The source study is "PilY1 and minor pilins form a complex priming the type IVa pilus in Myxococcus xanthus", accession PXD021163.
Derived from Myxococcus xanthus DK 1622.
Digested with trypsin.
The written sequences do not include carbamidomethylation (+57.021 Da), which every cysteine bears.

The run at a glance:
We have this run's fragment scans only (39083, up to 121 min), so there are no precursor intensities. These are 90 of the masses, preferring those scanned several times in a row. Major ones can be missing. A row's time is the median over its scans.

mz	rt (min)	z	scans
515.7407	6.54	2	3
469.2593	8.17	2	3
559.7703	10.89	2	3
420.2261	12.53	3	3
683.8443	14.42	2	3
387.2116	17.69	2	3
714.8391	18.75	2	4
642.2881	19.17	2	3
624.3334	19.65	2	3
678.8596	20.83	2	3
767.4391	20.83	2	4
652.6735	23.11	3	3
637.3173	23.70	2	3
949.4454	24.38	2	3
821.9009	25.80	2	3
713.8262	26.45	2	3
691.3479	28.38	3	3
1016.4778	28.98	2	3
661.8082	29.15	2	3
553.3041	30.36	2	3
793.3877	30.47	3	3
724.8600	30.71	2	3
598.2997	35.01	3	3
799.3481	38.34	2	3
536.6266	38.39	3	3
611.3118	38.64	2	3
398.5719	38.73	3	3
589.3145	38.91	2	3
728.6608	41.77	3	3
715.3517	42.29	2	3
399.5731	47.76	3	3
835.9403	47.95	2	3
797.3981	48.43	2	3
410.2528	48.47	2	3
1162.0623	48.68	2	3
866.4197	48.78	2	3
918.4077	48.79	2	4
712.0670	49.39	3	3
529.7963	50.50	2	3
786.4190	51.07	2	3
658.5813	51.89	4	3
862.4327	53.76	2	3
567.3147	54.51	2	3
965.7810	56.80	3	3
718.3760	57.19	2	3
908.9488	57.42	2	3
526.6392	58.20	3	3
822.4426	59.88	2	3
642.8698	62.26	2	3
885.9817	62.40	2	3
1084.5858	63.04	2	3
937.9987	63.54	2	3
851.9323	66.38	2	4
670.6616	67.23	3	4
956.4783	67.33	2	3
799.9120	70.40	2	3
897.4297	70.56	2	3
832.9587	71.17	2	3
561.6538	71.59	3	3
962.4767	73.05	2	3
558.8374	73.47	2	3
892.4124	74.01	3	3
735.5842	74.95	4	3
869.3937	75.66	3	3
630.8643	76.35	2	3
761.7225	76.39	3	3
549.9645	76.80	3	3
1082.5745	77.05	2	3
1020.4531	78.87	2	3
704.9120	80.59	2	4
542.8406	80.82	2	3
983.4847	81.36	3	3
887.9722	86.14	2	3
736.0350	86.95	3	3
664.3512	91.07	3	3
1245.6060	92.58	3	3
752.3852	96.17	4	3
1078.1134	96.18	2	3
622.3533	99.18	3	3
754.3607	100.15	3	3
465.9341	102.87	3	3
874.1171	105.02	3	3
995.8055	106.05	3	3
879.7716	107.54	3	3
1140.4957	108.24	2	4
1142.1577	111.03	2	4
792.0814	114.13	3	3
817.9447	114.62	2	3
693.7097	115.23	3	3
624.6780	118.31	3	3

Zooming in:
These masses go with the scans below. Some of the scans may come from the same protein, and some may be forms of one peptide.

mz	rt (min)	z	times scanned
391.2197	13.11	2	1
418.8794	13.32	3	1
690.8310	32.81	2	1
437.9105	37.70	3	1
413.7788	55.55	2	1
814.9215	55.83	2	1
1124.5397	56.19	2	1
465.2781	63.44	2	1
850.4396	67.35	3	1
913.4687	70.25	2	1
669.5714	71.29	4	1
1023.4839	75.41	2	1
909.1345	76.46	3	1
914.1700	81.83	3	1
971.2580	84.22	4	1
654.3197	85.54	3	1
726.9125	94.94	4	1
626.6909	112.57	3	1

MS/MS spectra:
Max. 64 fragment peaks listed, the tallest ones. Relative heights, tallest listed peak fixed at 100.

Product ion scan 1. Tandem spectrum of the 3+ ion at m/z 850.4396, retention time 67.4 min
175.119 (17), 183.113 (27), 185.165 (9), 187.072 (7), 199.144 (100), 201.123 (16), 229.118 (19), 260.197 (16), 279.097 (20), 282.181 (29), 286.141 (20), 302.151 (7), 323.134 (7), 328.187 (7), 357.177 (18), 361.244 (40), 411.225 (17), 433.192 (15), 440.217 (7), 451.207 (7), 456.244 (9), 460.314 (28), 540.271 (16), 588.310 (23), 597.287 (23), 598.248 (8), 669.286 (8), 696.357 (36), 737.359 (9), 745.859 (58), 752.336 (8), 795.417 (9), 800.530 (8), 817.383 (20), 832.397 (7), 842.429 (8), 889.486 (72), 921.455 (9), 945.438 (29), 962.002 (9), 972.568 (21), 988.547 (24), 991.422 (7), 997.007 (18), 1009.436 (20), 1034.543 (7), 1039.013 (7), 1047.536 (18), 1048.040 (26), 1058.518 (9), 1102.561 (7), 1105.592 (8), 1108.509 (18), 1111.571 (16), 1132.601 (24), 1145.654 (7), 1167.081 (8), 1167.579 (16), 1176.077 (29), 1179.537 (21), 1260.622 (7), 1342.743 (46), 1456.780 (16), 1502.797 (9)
Sequence: VVEGATAEAAGHNPLCGDQLVVTLK, very strong, 99%
Source protein: SUF system FeS assembly protein, NifU family (MXAN_1157, Q1DD56)
Fragment ions: 199.144 (b2), 1342.743 (y12), 361.244 (y3), 1176.077 (y23²⁺), 460.314 (y4), 1048.040 (y20²⁺ M+1), 1132.601 (y10), 972.568 (y9), 286.141 (int VEG), 1047.536 (y20²⁺), 357.177 (int DQL), 997.007 (y19²⁺), 1111.571 (y22²⁺), 260.197 (y2), 1456.780 (y13), 1167.579 (y23-NH3²⁺), 456.244 (b5), 800.530 (y7), 1167.081 (y23-H2O²⁺), 1102.561 (y22-H2O²⁺), 328.187 (b3), 1039.013 (y20-NH3²⁺)

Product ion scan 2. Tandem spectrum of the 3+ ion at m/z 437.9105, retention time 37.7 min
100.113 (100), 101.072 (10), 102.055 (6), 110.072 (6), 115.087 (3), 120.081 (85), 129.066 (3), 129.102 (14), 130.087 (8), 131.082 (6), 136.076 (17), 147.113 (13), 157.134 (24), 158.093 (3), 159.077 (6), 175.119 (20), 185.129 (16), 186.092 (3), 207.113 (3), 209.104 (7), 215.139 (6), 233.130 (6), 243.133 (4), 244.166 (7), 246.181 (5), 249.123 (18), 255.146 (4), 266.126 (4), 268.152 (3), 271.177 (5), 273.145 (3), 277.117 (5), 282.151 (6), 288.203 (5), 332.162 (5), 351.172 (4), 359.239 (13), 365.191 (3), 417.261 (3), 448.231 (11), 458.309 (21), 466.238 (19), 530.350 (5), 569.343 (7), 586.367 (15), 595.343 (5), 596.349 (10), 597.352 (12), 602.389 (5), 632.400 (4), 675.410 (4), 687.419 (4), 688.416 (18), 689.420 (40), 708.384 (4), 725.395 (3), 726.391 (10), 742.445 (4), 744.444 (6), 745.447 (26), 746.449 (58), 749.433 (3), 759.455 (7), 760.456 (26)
Sequence: AHGVTPYQVALR, very strong, 99%
Source protein: Oxidoreductase, aldo/keto reductase family (MXAN_1098, Q1DDB5)
Fragment ions: 458.309 (y4), 175.119 (y1), 466.238 (b5), 136.076 (imm. Y), 586.367 (y5), 359.239 (y3), 448.231 (b5-H2O), 101.072 (imm. Q), 569.343 (y5-NH3), 209.104 (b2), 110.072 (imm. H), 282.151 (b6²⁺), 288.203 (y2), 271.177 (y2-NH3), 266.126 (b3), 365.191 (b4), 158.093 (y1-NH3), 273.145 (b6-H2O²⁺), 749.433 (y6)

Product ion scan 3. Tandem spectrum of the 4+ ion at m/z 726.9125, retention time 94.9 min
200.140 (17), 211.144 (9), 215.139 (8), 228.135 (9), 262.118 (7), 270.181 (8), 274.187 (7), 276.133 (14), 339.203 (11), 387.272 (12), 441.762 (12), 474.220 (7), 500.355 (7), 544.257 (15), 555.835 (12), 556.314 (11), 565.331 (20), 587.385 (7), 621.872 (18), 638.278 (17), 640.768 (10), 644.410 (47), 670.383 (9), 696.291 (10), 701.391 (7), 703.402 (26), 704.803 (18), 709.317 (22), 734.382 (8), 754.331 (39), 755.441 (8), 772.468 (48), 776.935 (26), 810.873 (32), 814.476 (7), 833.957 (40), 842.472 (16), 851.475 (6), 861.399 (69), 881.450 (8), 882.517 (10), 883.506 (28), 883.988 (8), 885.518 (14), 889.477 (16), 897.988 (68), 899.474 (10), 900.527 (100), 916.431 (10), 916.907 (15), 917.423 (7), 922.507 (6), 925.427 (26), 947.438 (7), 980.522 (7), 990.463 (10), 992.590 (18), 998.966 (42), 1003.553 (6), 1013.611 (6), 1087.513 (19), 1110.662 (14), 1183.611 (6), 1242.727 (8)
Sequence: NLVRPGELIHLYFNQPIQQGSLLVR, very strong, 99%
Source protein: Lipoprotein (MXAN_0522, Q1DEY2)
Fragment ions: 900.527 (y8), 897.988 (b15²⁺), 772.468 (y7), 644.410 (y6), 833.957 (b14²⁺), 883.506 (y8-NH3), 776.935 (b13²⁺), 703.402 (b12²⁺), 565.331 (b10²⁺), 992.590 (b9), 621.872 (b11²⁺), 200.140 (a2), 889.477 (b15-NH3²⁺), 1110.662 (y10), 441.762 (y8-H2O²⁺), 387.272 (y3), 555.835 (y10²⁺), 339.203 (int QPI), 882.517 (y8-H2O), 228.135 (b2), 211.144 (int PI), 1242.727 (b11), 755.441 (y7-NH3), 262.118 (int FN), 500.355 (y4), 587.385 (y5), 274.187 (y2), 1013.611 (y9)

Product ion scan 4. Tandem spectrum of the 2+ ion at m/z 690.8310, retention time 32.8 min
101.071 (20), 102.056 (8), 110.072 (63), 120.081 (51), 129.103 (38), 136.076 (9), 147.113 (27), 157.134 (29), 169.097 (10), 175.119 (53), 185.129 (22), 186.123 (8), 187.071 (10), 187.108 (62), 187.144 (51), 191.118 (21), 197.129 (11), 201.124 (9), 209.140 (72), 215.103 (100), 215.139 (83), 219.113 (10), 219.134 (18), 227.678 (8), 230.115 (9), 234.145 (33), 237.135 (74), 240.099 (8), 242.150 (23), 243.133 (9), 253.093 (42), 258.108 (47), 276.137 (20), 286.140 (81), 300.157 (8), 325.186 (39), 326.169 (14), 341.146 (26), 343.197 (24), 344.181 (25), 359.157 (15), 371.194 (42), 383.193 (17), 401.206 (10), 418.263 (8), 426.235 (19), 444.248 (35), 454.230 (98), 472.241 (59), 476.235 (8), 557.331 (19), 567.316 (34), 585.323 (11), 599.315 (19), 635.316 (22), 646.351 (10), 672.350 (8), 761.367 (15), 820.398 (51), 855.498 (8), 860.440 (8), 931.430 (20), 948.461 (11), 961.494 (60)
Sequence: DVAFQGQGCAISK, very strong, 99%
Source protein: SUF system FeS assembly protein, NifU family (MXAN_1157, Q1DD56)
Fragment ions: 215.103 (b2), 286.140 (b3), 187.108 (a2), 820.398 (y8), 120.081 (imm. F), 129.103 (y1-H2O), 234.145 (y2), 147.113 (y1), 635.316 (y6), 931.430 (y9-NH3), 101.071 (imm. Q), 948.461 (y9), 418.263 (y4)

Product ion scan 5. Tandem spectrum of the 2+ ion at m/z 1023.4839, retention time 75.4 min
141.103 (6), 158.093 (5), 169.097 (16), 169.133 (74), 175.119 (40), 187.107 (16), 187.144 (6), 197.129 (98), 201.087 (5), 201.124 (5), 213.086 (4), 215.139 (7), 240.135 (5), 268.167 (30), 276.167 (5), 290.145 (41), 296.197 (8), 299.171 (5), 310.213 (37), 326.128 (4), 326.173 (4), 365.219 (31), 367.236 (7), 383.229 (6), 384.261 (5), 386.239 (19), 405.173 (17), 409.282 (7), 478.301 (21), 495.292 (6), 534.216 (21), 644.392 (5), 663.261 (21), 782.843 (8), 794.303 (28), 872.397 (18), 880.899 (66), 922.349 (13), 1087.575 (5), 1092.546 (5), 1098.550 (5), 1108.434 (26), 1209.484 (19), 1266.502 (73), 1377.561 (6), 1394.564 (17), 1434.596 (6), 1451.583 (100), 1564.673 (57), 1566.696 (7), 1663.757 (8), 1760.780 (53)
Sequence: VSVPVLGQGTWQMEEDDR, very strong, 99%
Source protein: Oxidoreductase, aldo/keto reductase family (MXAN_1098, Q1DDB5)
Fragment ions: 1451.583 (y12), 197.129 (int VP), 169.133 (int VP-CO), 1266.502 (y10), 880.899 (y15²⁺), 1564.673 (y13), 1760.780 (y15), 290.145 (y2), 175.119 (y1), 310.213 (int PVL), 365.219 (b4-H2O), 268.167 (b3-H2O), 794.303 (y6), 1108.434 (y8), 663.261 (y5), 534.216 (y4), 1209.484 (y9), 872.397 (y15-NH3²⁺), 1394.564 (y11), 405.173 (y3), 169.097 (b2-H2O), 187.107 (b2), 922.349 (y7), 1663.757 (y14), 296.197 (int VPV), 782.843 (y13²⁺), 409.282 (int VPVL), 367.236 (int PVLG), 495.292 (int PVLGQ), 383.229 (b4), 158.093 (y1-NH3), 299.171 (int LGQ)

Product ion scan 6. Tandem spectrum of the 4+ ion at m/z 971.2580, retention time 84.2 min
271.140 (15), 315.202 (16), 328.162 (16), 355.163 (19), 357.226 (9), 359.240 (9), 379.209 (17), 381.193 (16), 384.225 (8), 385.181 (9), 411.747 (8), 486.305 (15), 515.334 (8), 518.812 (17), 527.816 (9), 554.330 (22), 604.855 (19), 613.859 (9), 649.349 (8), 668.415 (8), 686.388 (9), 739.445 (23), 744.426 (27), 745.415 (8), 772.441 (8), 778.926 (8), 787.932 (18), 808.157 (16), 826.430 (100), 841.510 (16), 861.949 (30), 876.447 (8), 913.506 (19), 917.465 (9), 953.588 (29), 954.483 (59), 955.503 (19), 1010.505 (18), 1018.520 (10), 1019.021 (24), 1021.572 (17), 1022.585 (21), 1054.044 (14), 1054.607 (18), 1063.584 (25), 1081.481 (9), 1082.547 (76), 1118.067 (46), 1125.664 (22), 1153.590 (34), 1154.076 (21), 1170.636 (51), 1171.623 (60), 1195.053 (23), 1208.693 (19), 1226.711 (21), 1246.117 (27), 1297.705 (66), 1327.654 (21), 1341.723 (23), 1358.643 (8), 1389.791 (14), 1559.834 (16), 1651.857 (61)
Sequence: SRIPTLATLTATYGGAAAGAQGQAPGAEPHGTNLYGVLAR selected as M+2, very strong, 99%
Source protein: Tyrosine-protein kinase MasK (masK, Q1DB00)
Fragment ions: 826.430 (y16²⁺), 1082.547 (y22²⁺), 1297.705 (y12), 1651.857 (y16), 954.483 (y19²⁺), 1118.067 (y23²⁺), 1153.590 (y24²⁺), 861.949 (y17²⁺), 953.588 (b9), 1246.117 (y27²⁺), 1063.584 (y10), 1019.021 (y20²⁺ M+1), 739.445 (b7), 1125.664 (b11), 554.330 (b11-H2O²⁺), 1226.711 (b12), 1327.654 (y28²⁺), 355.163 (int PGAE), 604.855 (b12-H2O²⁺), 1208.693 (b12-H2O), 787.932 (b16²⁺), 518.812 (b10-H2O²⁺), 328.162 (int AGAQ), 271.140 (int GAAA), 1389.791 (b13), 1054.044 (y21²⁺), 1018.520 (y20²⁺), 613.859 (b12²⁺), 357.226 (b3), 359.240 (y3), 686.388 (b13-H2O²⁺), 385.181 (int AQGQ), 527.816 (b10²⁺), 917.465 (y18-NH3²⁺), 515.334 (y5), 649.349 (y12²⁺), 778.926 (b16-H2O²⁺), 411.747 (b8-H2O²⁺), 668.415 (b6)

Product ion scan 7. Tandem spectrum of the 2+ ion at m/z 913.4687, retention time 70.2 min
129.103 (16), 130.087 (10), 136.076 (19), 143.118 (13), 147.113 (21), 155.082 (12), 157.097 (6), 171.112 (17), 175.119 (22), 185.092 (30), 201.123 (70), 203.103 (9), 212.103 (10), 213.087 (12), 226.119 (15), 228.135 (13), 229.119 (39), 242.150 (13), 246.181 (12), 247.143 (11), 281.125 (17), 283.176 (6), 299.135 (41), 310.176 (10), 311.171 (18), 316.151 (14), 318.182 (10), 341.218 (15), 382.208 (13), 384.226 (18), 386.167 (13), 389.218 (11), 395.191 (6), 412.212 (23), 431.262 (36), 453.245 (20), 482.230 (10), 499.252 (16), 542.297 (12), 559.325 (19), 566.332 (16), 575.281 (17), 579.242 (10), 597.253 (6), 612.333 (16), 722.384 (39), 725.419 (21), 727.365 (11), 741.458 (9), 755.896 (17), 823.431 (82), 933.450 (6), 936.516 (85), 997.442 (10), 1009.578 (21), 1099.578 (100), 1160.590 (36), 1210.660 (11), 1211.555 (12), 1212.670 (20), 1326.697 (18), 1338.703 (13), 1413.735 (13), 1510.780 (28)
Sequence: DISPSNLYLTYQGQVK, very strong, 99%
Source protein: Tyrosine-protein kinase MasK (masK, Q1DB00)
Fragment ions: 1099.578 (y9), 936.516 (y8), 823.431 (y7), 201.123 (a2), 299.135 (int PSN), 722.384 (y6), 229.119 (b2), 431.262 (y4), 185.092 (int SP), 1510.780 (y13), 147.113 (y1), 1212.670 (y10), 559.325 (y5), 136.076 (imm. Y), 1326.697 (y11), 755.896 (y13²⁺), 281.125 (int PSN-H2O), 575.281 (int PSNLY), 129.103 (y1-H2O), 316.151 (b3), 228.135 (int NL), 1413.735 (y12), 386.167 (int SPSN), 246.181 (y2), 542.297 (y5-NH3), 727.365 (b7), 130.087 (y1-NH3), 482.230 (b5-H2O), 157.097 (int SP-CO), 395.191 (b4-H2O), 597.253 (b6-NH3)

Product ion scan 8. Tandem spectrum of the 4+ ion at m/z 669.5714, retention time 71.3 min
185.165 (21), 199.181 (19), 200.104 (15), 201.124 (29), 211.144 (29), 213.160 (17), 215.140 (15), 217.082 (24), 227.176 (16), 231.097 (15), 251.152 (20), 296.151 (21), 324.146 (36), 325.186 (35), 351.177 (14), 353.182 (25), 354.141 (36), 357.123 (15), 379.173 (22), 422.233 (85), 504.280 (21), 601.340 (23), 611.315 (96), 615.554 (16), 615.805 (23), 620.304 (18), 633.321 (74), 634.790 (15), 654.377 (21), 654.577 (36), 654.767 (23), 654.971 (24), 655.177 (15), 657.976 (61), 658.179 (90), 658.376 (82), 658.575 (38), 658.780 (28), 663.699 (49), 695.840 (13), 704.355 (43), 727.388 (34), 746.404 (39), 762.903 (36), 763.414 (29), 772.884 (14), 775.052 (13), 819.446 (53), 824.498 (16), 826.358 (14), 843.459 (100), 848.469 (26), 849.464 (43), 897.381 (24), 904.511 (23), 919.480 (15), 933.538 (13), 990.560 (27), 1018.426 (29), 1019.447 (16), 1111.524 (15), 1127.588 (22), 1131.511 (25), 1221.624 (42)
Sequence: TDHLDCYLLHWPGSHPLEETVR, strong, 90%
Source protein: Oxidoreductase, aldo/keto reductase family (MXAN_1098, Q1DDB5)
Fragment ions: 843.459 (y7), 611.315 (y11²⁺), 422.233 (y7²⁺), 633.321 (y5), 704.355 (y12²⁺), 1221.624 (y11), 746.404 (y6), 354.141 (b3), 1018.426 (b8), 1131.511 (b9), 217.082 (b2), 615.805 (y20⁴⁺ M+1), 379.173 (int PGSH), 504.280 (y4), 615.554 (y20⁴⁺), 634.790 (b10²⁺), 772.884 (y13²⁺), 695.840 (y12-NH3²⁺)

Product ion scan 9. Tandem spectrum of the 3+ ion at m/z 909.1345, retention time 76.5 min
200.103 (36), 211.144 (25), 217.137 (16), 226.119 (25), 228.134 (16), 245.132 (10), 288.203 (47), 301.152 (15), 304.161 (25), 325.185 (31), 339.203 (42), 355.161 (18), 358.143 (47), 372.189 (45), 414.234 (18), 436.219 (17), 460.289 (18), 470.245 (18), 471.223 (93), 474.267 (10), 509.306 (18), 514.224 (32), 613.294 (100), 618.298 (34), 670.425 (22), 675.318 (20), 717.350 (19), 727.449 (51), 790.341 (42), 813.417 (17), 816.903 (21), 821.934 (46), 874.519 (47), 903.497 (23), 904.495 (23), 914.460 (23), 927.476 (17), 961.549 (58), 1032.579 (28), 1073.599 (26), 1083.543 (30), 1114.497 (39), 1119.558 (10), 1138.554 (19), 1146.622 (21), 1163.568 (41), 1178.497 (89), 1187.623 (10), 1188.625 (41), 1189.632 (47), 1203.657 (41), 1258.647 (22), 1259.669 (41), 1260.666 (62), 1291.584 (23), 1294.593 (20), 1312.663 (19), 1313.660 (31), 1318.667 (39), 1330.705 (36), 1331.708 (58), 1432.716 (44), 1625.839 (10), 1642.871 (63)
Sequence: ATAQVPSSAGNVPINN[+0.9840]GNASFGPITLAR, strong, 85%
Source protein: Lipoprotein (MXAN_0522, Q1DEY2)
Fragment ions: 1642.871 (y16), 961.549 (y9), 727.449 (y7), 874.519 (y8), 821.934 (y16²⁺), 372.189 (b4), 1432.716 (y14), 1163.568 (b13-NH3), 1203.657 (y12), 1318.667 (y13), 514.224 (int PSSAGN), 325.185 (int QVP), 1083.543 (b12), 1032.579 (y10), 226.119 (b3-H2O), 670.425 (y6), 1146.622 (y11), 460.289 (y4), 355.161 (b4-NH3), 813.417 (b9), 301.152 (int TAQ), 1625.839 (y16-NH3), 1119.558 (y23-NH3²⁺)

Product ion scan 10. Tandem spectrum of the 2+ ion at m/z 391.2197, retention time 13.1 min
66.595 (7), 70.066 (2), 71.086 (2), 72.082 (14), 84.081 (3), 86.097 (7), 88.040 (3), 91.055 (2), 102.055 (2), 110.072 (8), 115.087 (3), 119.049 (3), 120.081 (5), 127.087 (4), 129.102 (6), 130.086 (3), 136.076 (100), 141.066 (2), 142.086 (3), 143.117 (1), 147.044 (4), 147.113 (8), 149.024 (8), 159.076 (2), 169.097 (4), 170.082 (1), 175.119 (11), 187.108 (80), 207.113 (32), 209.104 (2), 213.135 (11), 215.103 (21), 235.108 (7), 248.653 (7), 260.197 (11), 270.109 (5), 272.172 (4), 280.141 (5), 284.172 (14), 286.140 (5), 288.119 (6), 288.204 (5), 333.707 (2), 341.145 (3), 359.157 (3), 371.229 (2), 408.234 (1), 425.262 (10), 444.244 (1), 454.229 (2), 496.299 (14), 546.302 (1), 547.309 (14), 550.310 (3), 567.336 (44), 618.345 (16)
Sequence: DVAAHLR, strong, 90%
Fragment ions: 187.108 (a2), 567.336 (y5), 215.103 (b2), 284.172 (y5²⁺), 496.299 (y4), 72.082 (imm. V), 175.119 (y1), 425.262 (y3), 110.072 (imm. H), 248.653 (y4²⁺), 86.097 (imm. L/I), 286.140 (b3), 288.204 (y2), 280.141 (int AAH), 88.040 (a1), 550.310 (y5-NH3), 333.707 (y6²⁺), 209.104 (int AH), 408.234 (y3-NH3)

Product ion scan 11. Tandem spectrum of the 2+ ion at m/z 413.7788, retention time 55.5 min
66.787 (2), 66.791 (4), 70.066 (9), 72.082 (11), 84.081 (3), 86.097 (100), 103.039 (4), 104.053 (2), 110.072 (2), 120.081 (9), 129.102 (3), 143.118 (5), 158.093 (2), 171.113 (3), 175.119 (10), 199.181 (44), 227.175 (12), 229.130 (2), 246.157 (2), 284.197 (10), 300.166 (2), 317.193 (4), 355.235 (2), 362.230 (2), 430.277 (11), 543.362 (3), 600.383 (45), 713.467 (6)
Sequence: LLGIIAAR, very strong, 99%
Source protein: Conserved domain protein (MXAN_5819, Q1D067)
Fragment ions: 86.097 (imm. L/I), 600.383 (y6), 199.181 (a2), 227.175 (b2), 430.277 (y4), 284.197 (b3), 175.119 (y1), 713.467 (y7), 143.118 (int LG-CO), 317.193 (y3), 543.362 (y5), 171.113 (int LG), 158.093 (y1-NH3), 300.166 (y3-NH3), 246.157 (y2), 355.235 (int GIIA), 229.130 (y2-NH3)

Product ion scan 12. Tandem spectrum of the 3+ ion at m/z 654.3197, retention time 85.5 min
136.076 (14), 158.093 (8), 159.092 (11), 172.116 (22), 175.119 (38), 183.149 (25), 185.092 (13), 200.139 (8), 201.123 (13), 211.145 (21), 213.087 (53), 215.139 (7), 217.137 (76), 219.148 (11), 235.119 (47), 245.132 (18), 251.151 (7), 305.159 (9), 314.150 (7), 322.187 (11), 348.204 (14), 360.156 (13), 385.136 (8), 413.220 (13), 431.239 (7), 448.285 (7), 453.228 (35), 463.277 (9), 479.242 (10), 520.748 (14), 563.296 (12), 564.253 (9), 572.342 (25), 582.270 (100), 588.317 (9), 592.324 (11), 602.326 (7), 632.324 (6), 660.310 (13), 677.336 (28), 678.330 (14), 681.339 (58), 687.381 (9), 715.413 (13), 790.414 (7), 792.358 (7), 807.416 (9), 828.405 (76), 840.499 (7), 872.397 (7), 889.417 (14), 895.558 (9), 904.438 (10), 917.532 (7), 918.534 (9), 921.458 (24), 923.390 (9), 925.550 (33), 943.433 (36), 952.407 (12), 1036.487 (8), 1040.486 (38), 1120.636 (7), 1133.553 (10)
Sequence: MLPHLTNNPDFVEMFR, very strong, 99%
Source protein: Tyrosine-protein kinase MasK (masK, Q1DB00)
Fragment ions: 582.270 (y4), 217.137 (a2), 828.405 (y6), 681.339 (y5), 213.087 (int PD), 235.119 (int PH), 175.119 (y1), 1040.486 (y8), 943.433 (y7), 453.228 (y3), 677.336 (int PHLTNN), 183.149 (int LP-CO), 921.458 (b8), 211.145 (int LP), 245.132 (b2), 520.748 (y8²⁺), 348.204 (int LPH), 185.092 (int PD-CO), 360.156 (int PDF), 563.296 (int PHLTN), 322.187 (y2), 592.324 (b5), 904.438 (b8-NH3), 479.242 (b4), 1133.553 (b10), 305.159 (y2-NH3), 807.416 (b7), 564.253 (y4-H2O), 158.093 (y1-NH3), 251.151 (int HL), 215.139 (int LT)

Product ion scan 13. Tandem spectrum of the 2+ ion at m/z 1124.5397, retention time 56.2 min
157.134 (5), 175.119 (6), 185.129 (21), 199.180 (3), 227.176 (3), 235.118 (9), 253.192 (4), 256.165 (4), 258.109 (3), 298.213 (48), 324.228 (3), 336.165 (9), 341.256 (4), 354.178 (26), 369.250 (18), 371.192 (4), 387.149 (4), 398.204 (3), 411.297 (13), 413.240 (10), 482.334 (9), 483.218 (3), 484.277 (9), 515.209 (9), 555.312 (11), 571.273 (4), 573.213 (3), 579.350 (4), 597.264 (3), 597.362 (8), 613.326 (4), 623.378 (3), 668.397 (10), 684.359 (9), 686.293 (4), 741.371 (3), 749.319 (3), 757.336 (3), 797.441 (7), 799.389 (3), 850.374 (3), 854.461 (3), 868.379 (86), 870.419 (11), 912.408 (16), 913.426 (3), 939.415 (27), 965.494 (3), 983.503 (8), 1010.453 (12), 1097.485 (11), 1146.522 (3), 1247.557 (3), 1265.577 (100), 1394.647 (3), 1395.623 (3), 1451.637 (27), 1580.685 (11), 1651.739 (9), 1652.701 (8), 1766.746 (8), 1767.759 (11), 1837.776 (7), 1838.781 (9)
Sequence: ALLLADAEGEPASAAPSSGGEPHT, very strong, 99%
Source protein: Conserved domain protein (MXAN_5819, Q1D067)
Fragment ions: 1265.577 (y14), 868.379 (y9), 298.213 (b3), 939.415 (y10), 1451.637 (y16), 354.178 (y3), 185.129 (b2), 411.297 (b4), 1010.453 (y11), 1097.485 (y12), 1580.685 (y17), 1767.759 (y19 M+1), 413.240 (int LLAD), 668.397 (b7), 235.118 (int PH), 482.334 (b5), 336.165 (y3-H2O), 515.209 (int PSSGGE), 1838.781 (y20 M+1), 597.362 (b6), 983.503 (b10), 1766.746 (y19), 797.441 (b8), 1837.776 (y20), 157.134 (a2), 579.350 (b6-H2O), 387.149 (int ADAE), 371.192 (int LADA), 850.374 (y9-H2O), 854.461 (b9), 597.264 (y6), 1247.557 (y14-H2O), 398.204 (int PASAA), 483.218 (y4), 227.176 (int LL), 965.494 (b10-H2O), 258.109 (int ADA), 199.180 (int LL-CO)

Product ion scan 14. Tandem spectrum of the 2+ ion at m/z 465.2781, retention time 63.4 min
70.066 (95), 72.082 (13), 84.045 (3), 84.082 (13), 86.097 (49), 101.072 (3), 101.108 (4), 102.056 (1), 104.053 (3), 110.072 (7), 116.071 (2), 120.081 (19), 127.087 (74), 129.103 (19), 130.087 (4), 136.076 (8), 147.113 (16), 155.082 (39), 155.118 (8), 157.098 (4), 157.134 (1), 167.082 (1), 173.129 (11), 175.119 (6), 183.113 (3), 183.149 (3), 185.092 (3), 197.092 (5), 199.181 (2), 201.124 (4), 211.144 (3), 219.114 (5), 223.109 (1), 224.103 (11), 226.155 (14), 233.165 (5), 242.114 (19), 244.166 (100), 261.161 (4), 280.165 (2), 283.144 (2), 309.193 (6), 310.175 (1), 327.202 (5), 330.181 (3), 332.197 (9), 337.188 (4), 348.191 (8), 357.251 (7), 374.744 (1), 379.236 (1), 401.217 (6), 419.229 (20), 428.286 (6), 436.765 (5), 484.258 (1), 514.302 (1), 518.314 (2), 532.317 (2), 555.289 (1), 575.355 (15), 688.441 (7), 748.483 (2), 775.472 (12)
Sequence: GPSLFAIPK, very strong, 99%
Source protein: Oxidoreductase, aldo/keto reductase family (MXAN_1098, Q1DDB5)
Fragment ions: 244.166 (y2), 70.066 (imm. P), 127.087 (a2), 86.097 (imm. L/I), 155.082 (b2), 419.229 (int SLFA), 242.114 (b3), 120.081 (imm. F), 129.103 (y1-H2O), 147.113 (y1), 575.355 (y5), 226.155 (y2-H2O), 84.082 (imm. K-NH3), 775.472 (y7), 224.103 (b3-H2O), 173.129 (int SL-CO), 332.197 (int LFA), 348.191 (int SLF), 357.251 (y3), 688.441 (y6), 428.286 (y4), 436.765 (y8²⁺), 219.114 (int FA), 233.165 (int LF-CO), 261.161 (int LF), 201.124 (int SL), 157.098 (int PS-CO), 101.108 (imm. K), 130.087 (y1-NH3), 337.188 (b4-H2O), 185.092 (int PS), 183.149 (int IP-CO), 330.181 (int SLF-H2O), 183.113 (int SL-H2O), 211.144 (int IP), 167.082 (int PS-H2O), 379.236 (y7-H2O²⁺), 555.289 (b6-H2O), 484.258 (b5-H2O)

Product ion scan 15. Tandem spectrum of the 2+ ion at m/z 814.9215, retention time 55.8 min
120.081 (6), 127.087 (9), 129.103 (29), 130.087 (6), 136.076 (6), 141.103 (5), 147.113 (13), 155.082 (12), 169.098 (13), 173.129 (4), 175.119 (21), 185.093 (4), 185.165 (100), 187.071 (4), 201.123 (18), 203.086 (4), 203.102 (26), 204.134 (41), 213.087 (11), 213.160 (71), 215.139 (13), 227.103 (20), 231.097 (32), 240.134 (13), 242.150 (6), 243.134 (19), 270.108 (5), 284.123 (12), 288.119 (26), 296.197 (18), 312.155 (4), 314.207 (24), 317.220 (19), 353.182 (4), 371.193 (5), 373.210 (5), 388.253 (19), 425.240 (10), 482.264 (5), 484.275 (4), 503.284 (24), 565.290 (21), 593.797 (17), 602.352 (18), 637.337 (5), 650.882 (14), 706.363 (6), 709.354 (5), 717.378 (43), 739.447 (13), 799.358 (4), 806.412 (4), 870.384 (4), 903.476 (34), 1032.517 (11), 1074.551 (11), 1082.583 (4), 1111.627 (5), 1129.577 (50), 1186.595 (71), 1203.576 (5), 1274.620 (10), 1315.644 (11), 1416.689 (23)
Sequence: LVTEGPESVDVDALGK, very strong, 99%
Source protein: SUF system FeS assembly protein, NifU family (MXAN_1157, Q1DD56)
Fragment ions: 185.165 (a2), 213.160 (b2), 1186.595 (y12), 1129.577 (y11), 717.378 (y7), 204.134 (y2), 903.476 (y9), 231.097 (int TE), 129.103 (y1-H2O), 203.102 (int TE-CO), 288.119 (int TEG), 503.284 (y5), 314.207 (b3), 1416.689 (y14), 565.290 (y11²⁺), 227.103 (int PE), 388.253 (y4), 317.220 (y3), 602.352 (y6), 201.123 (int VT), 296.197 (b3-H2O), 593.797 (y12²⁺), 147.113 (y1), 284.123 (int EGP), 155.082 (int GP), 1315.644 (y13), 1032.517 (y10), 213.087 (int TE-H2O), 425.240 (b4-H2O), 127.087 (int GP-CO), 242.150 (int ALG), 130.087 (y1-NH3), 270.108 (int TEG-H2O), 482.264 (b5-H2O), 806.412 (p-NH3²⁺), 173.129 (int VT-CO), 187.071 (int EG)

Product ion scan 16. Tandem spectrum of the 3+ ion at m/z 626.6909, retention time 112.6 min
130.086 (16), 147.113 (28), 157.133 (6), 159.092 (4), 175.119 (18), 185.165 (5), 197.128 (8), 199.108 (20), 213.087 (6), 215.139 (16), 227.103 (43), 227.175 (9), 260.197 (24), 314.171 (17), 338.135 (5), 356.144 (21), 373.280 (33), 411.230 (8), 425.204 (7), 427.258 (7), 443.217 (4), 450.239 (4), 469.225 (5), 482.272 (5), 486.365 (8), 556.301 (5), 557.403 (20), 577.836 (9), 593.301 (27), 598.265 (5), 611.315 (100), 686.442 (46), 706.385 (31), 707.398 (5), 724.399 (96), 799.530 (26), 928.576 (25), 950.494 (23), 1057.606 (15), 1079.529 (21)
Sequence: ELRPDLPEELEAILLK, very strong, 99%
Source protein: Tyrosine-protein kinase MasK (masK, Q1DB00)
Fragment ions: 611.315 (b5), 724.399 (b6), 686.442 (y6), 227.103 (int PE), 373.280 (y3), 706.385 (b6-H2O), 147.113 (y1), 593.301 (b5-H2O), 799.530 (y7), 928.576 (y8), 260.197 (y2), 950.494 (b8), 1079.529 (b9), 356.144 (int PEE), 557.403 (y5), 199.108 (int PE-CO), 314.171 (int LEA), 215.139 (a2), 130.086 (y1-NH3), 1057.606 (y9), 227.175 (int IL), 577.836 (y10²⁺), 411.230 (b7²⁺), 486.365 (y4), 427.258 (int LEAI), 213.087 (int PD), 482.272 (int LRPD), 338.135 (int PEE-H2O), 443.217 (int ELEA)

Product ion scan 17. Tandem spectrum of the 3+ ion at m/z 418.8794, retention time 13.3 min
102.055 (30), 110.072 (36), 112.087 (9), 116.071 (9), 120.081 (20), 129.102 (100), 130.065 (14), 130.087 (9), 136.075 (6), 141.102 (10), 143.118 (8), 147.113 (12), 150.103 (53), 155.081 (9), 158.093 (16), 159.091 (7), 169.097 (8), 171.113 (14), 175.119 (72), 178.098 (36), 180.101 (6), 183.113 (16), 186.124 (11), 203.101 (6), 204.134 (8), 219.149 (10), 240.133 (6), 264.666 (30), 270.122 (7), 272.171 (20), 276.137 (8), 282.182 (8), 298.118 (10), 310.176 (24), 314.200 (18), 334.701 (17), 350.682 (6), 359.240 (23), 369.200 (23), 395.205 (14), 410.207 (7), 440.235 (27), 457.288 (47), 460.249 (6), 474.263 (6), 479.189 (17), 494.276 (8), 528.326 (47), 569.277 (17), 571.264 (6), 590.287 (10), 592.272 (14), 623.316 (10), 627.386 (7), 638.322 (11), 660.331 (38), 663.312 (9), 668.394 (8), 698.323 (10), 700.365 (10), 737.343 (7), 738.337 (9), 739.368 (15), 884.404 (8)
Sequence: IKEWEEAGHR, weak, 50%; or LKEWEEAGHR, weak, 50%
Leucine and isoleucine cannot be told apart here.
Source protein: Conserved domain protein (MXAN_5819, Q1D067)
Fragment ions, assuming the first: 175.119 (y1), 110.072 (imm. H), 102.055 (imm. E), 440.235 (y4), 369.200 (y3), 569.277 (y5), 158.093 (y1-NH3), 698.323 (y6), 112.087 (imm. R-NH3), 276.137 (y5-H2O²⁺), 884.404 (y7), 159.091 (imm. W), 571.264 (y9²⁺)

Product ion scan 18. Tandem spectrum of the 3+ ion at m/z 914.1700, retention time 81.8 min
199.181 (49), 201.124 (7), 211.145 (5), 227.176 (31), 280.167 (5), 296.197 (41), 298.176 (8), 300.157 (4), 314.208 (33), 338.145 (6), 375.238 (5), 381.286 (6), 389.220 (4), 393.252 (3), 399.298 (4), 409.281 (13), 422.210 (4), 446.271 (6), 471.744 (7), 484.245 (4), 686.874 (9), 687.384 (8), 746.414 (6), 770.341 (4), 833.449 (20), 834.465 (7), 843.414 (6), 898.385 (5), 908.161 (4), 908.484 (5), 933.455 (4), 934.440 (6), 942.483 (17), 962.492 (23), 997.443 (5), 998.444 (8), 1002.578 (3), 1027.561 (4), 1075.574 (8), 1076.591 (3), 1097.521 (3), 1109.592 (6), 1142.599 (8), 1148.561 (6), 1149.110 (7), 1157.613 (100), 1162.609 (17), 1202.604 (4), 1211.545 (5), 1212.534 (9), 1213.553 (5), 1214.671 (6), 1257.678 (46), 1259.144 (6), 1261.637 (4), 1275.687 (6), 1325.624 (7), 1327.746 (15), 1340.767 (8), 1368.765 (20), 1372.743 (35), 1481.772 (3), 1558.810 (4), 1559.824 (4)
Sequence: LISLPYSRPQNVPLSIESSNVASLR, very strong, 99%
Source protein: Lipoprotein (MXAN_0522, Q1DEY2)
Fragment ions: 1157.613 (y21²⁺), 199.181 (a2), 1257.678 (y23²⁺), 296.197 (b3-H2O), 1372.743 (y13), 314.208 (b3), 227.176 (b2), 962.492 (y9), 833.449 (y8), 1368.765 (b12), 1162.609 (y11), 409.281 (b4-H2O), 686.874 (y13²⁺), 298.176 (int SLP), 1340.767 (a12), 1075.574 (y10), 201.124 (int IS), 746.414 (y7), 446.271 (y4), 1275.687 (y12), 211.145 (int LP), 375.238 (y3), 280.167 (int SLP-H2O), 908.161 (p-H2O³⁺), 1027.561 (y19²⁺)

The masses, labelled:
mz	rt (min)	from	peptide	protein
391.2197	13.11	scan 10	DVAAHLR	-
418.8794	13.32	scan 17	IKEWEEAGHR (I or L uncertain)	Conserved domain protein (Q1D067)
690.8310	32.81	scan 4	DVAFQGQGCAISK	SUF system FeS assembly protein, NifU family (Q1DD56)
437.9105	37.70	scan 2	AHGVTPYQVALR	Oxidoreductase, aldo/keto reductase family (Q1DDB5)
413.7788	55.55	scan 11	LLGIIAAR	Conserved domain protein (Q1D067)
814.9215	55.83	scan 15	LVTEGPESVDVDALGK	SUF system FeS assembly protein, NifU family (Q1DD56)
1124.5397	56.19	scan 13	ALLLADAEGEPASAAPSSGGEPHT	Conserved domain protein (Q1D067)
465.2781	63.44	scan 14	GPSLFAIPK	Oxidoreductase, aldo/keto reductase family (Q1DDB5)
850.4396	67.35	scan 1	VVEGATAEAAGHNPLCGDQLVVTLK	SUF system FeS assembly protein, NifU family (Q1DD56)
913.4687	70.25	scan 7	DISPSNLYLTYQGQVK	masK
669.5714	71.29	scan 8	TDHLDCYLLHWPGSHPLEETVR	Oxidoreductase, aldo/keto reductase family (Q1DDB5)
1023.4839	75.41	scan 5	VSVPVLGQGTWQMEEDDR	Oxidoreductase, aldo/keto reductase family (Q1DDB5)
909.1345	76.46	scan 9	ATAQVPSSAGNVPINN[+0.9840]GNASFGPITLAR	Lipoprotein (Q1DEY2)
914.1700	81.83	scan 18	LISLPYSRPQNVPLSIESSNVASLR	Lipoprotein (Q1DEY2)
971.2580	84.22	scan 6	SRIPTLATLTATYGGAAAGAQGQAPGAEPHGTNLYGVLAR selected as M+2	masK
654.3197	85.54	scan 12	MLPHLTNNPDFVEMFR	masK
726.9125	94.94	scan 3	NLVRPGELIHLYFNQPIQQGSLLVR	Lipoprotein (Q1DEY2)
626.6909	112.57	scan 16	ELRPDLPEELEAILLK	masK

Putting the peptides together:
- Scans 1, 4 and 15: 3 peptides of SUF system FeS assembly protein, NifU family (MXAN_1157, Q1DD56). These scans cover residues 27-51, 59-71 and 99-114 of its 152 residues.
- Scans 2, 5, 8 and 14: 4 peptides of Oxidoreductase, aldo/keto reductase family (MXAN_1098, Q1DDB5). These scans cover residues 11-28, 102-123, 216-227 and 232-240 of its 282 residues.
- Scans 3, 9 and 18: 3 peptides of Lipoprotein (MXAN_0522, Q1DEY2). These scans cover residues 115-142, 257-281 and 292-316 of its 548 residues.
- Scans 6, 7, 12 and 16: 4 peptides of Tyrosine-protein kinase MasK (masK, Q1DB00). These scans cover residues 59-74, 163-178, 261-276 and 329-368 of its 646 residues.
- Scans 11, 13 and 17: 3 peptides of Conserved domain protein (MXAN_5819, Q1D067). These scans cover residues 99-108, 145-152 and 347-370 of its 370 residues.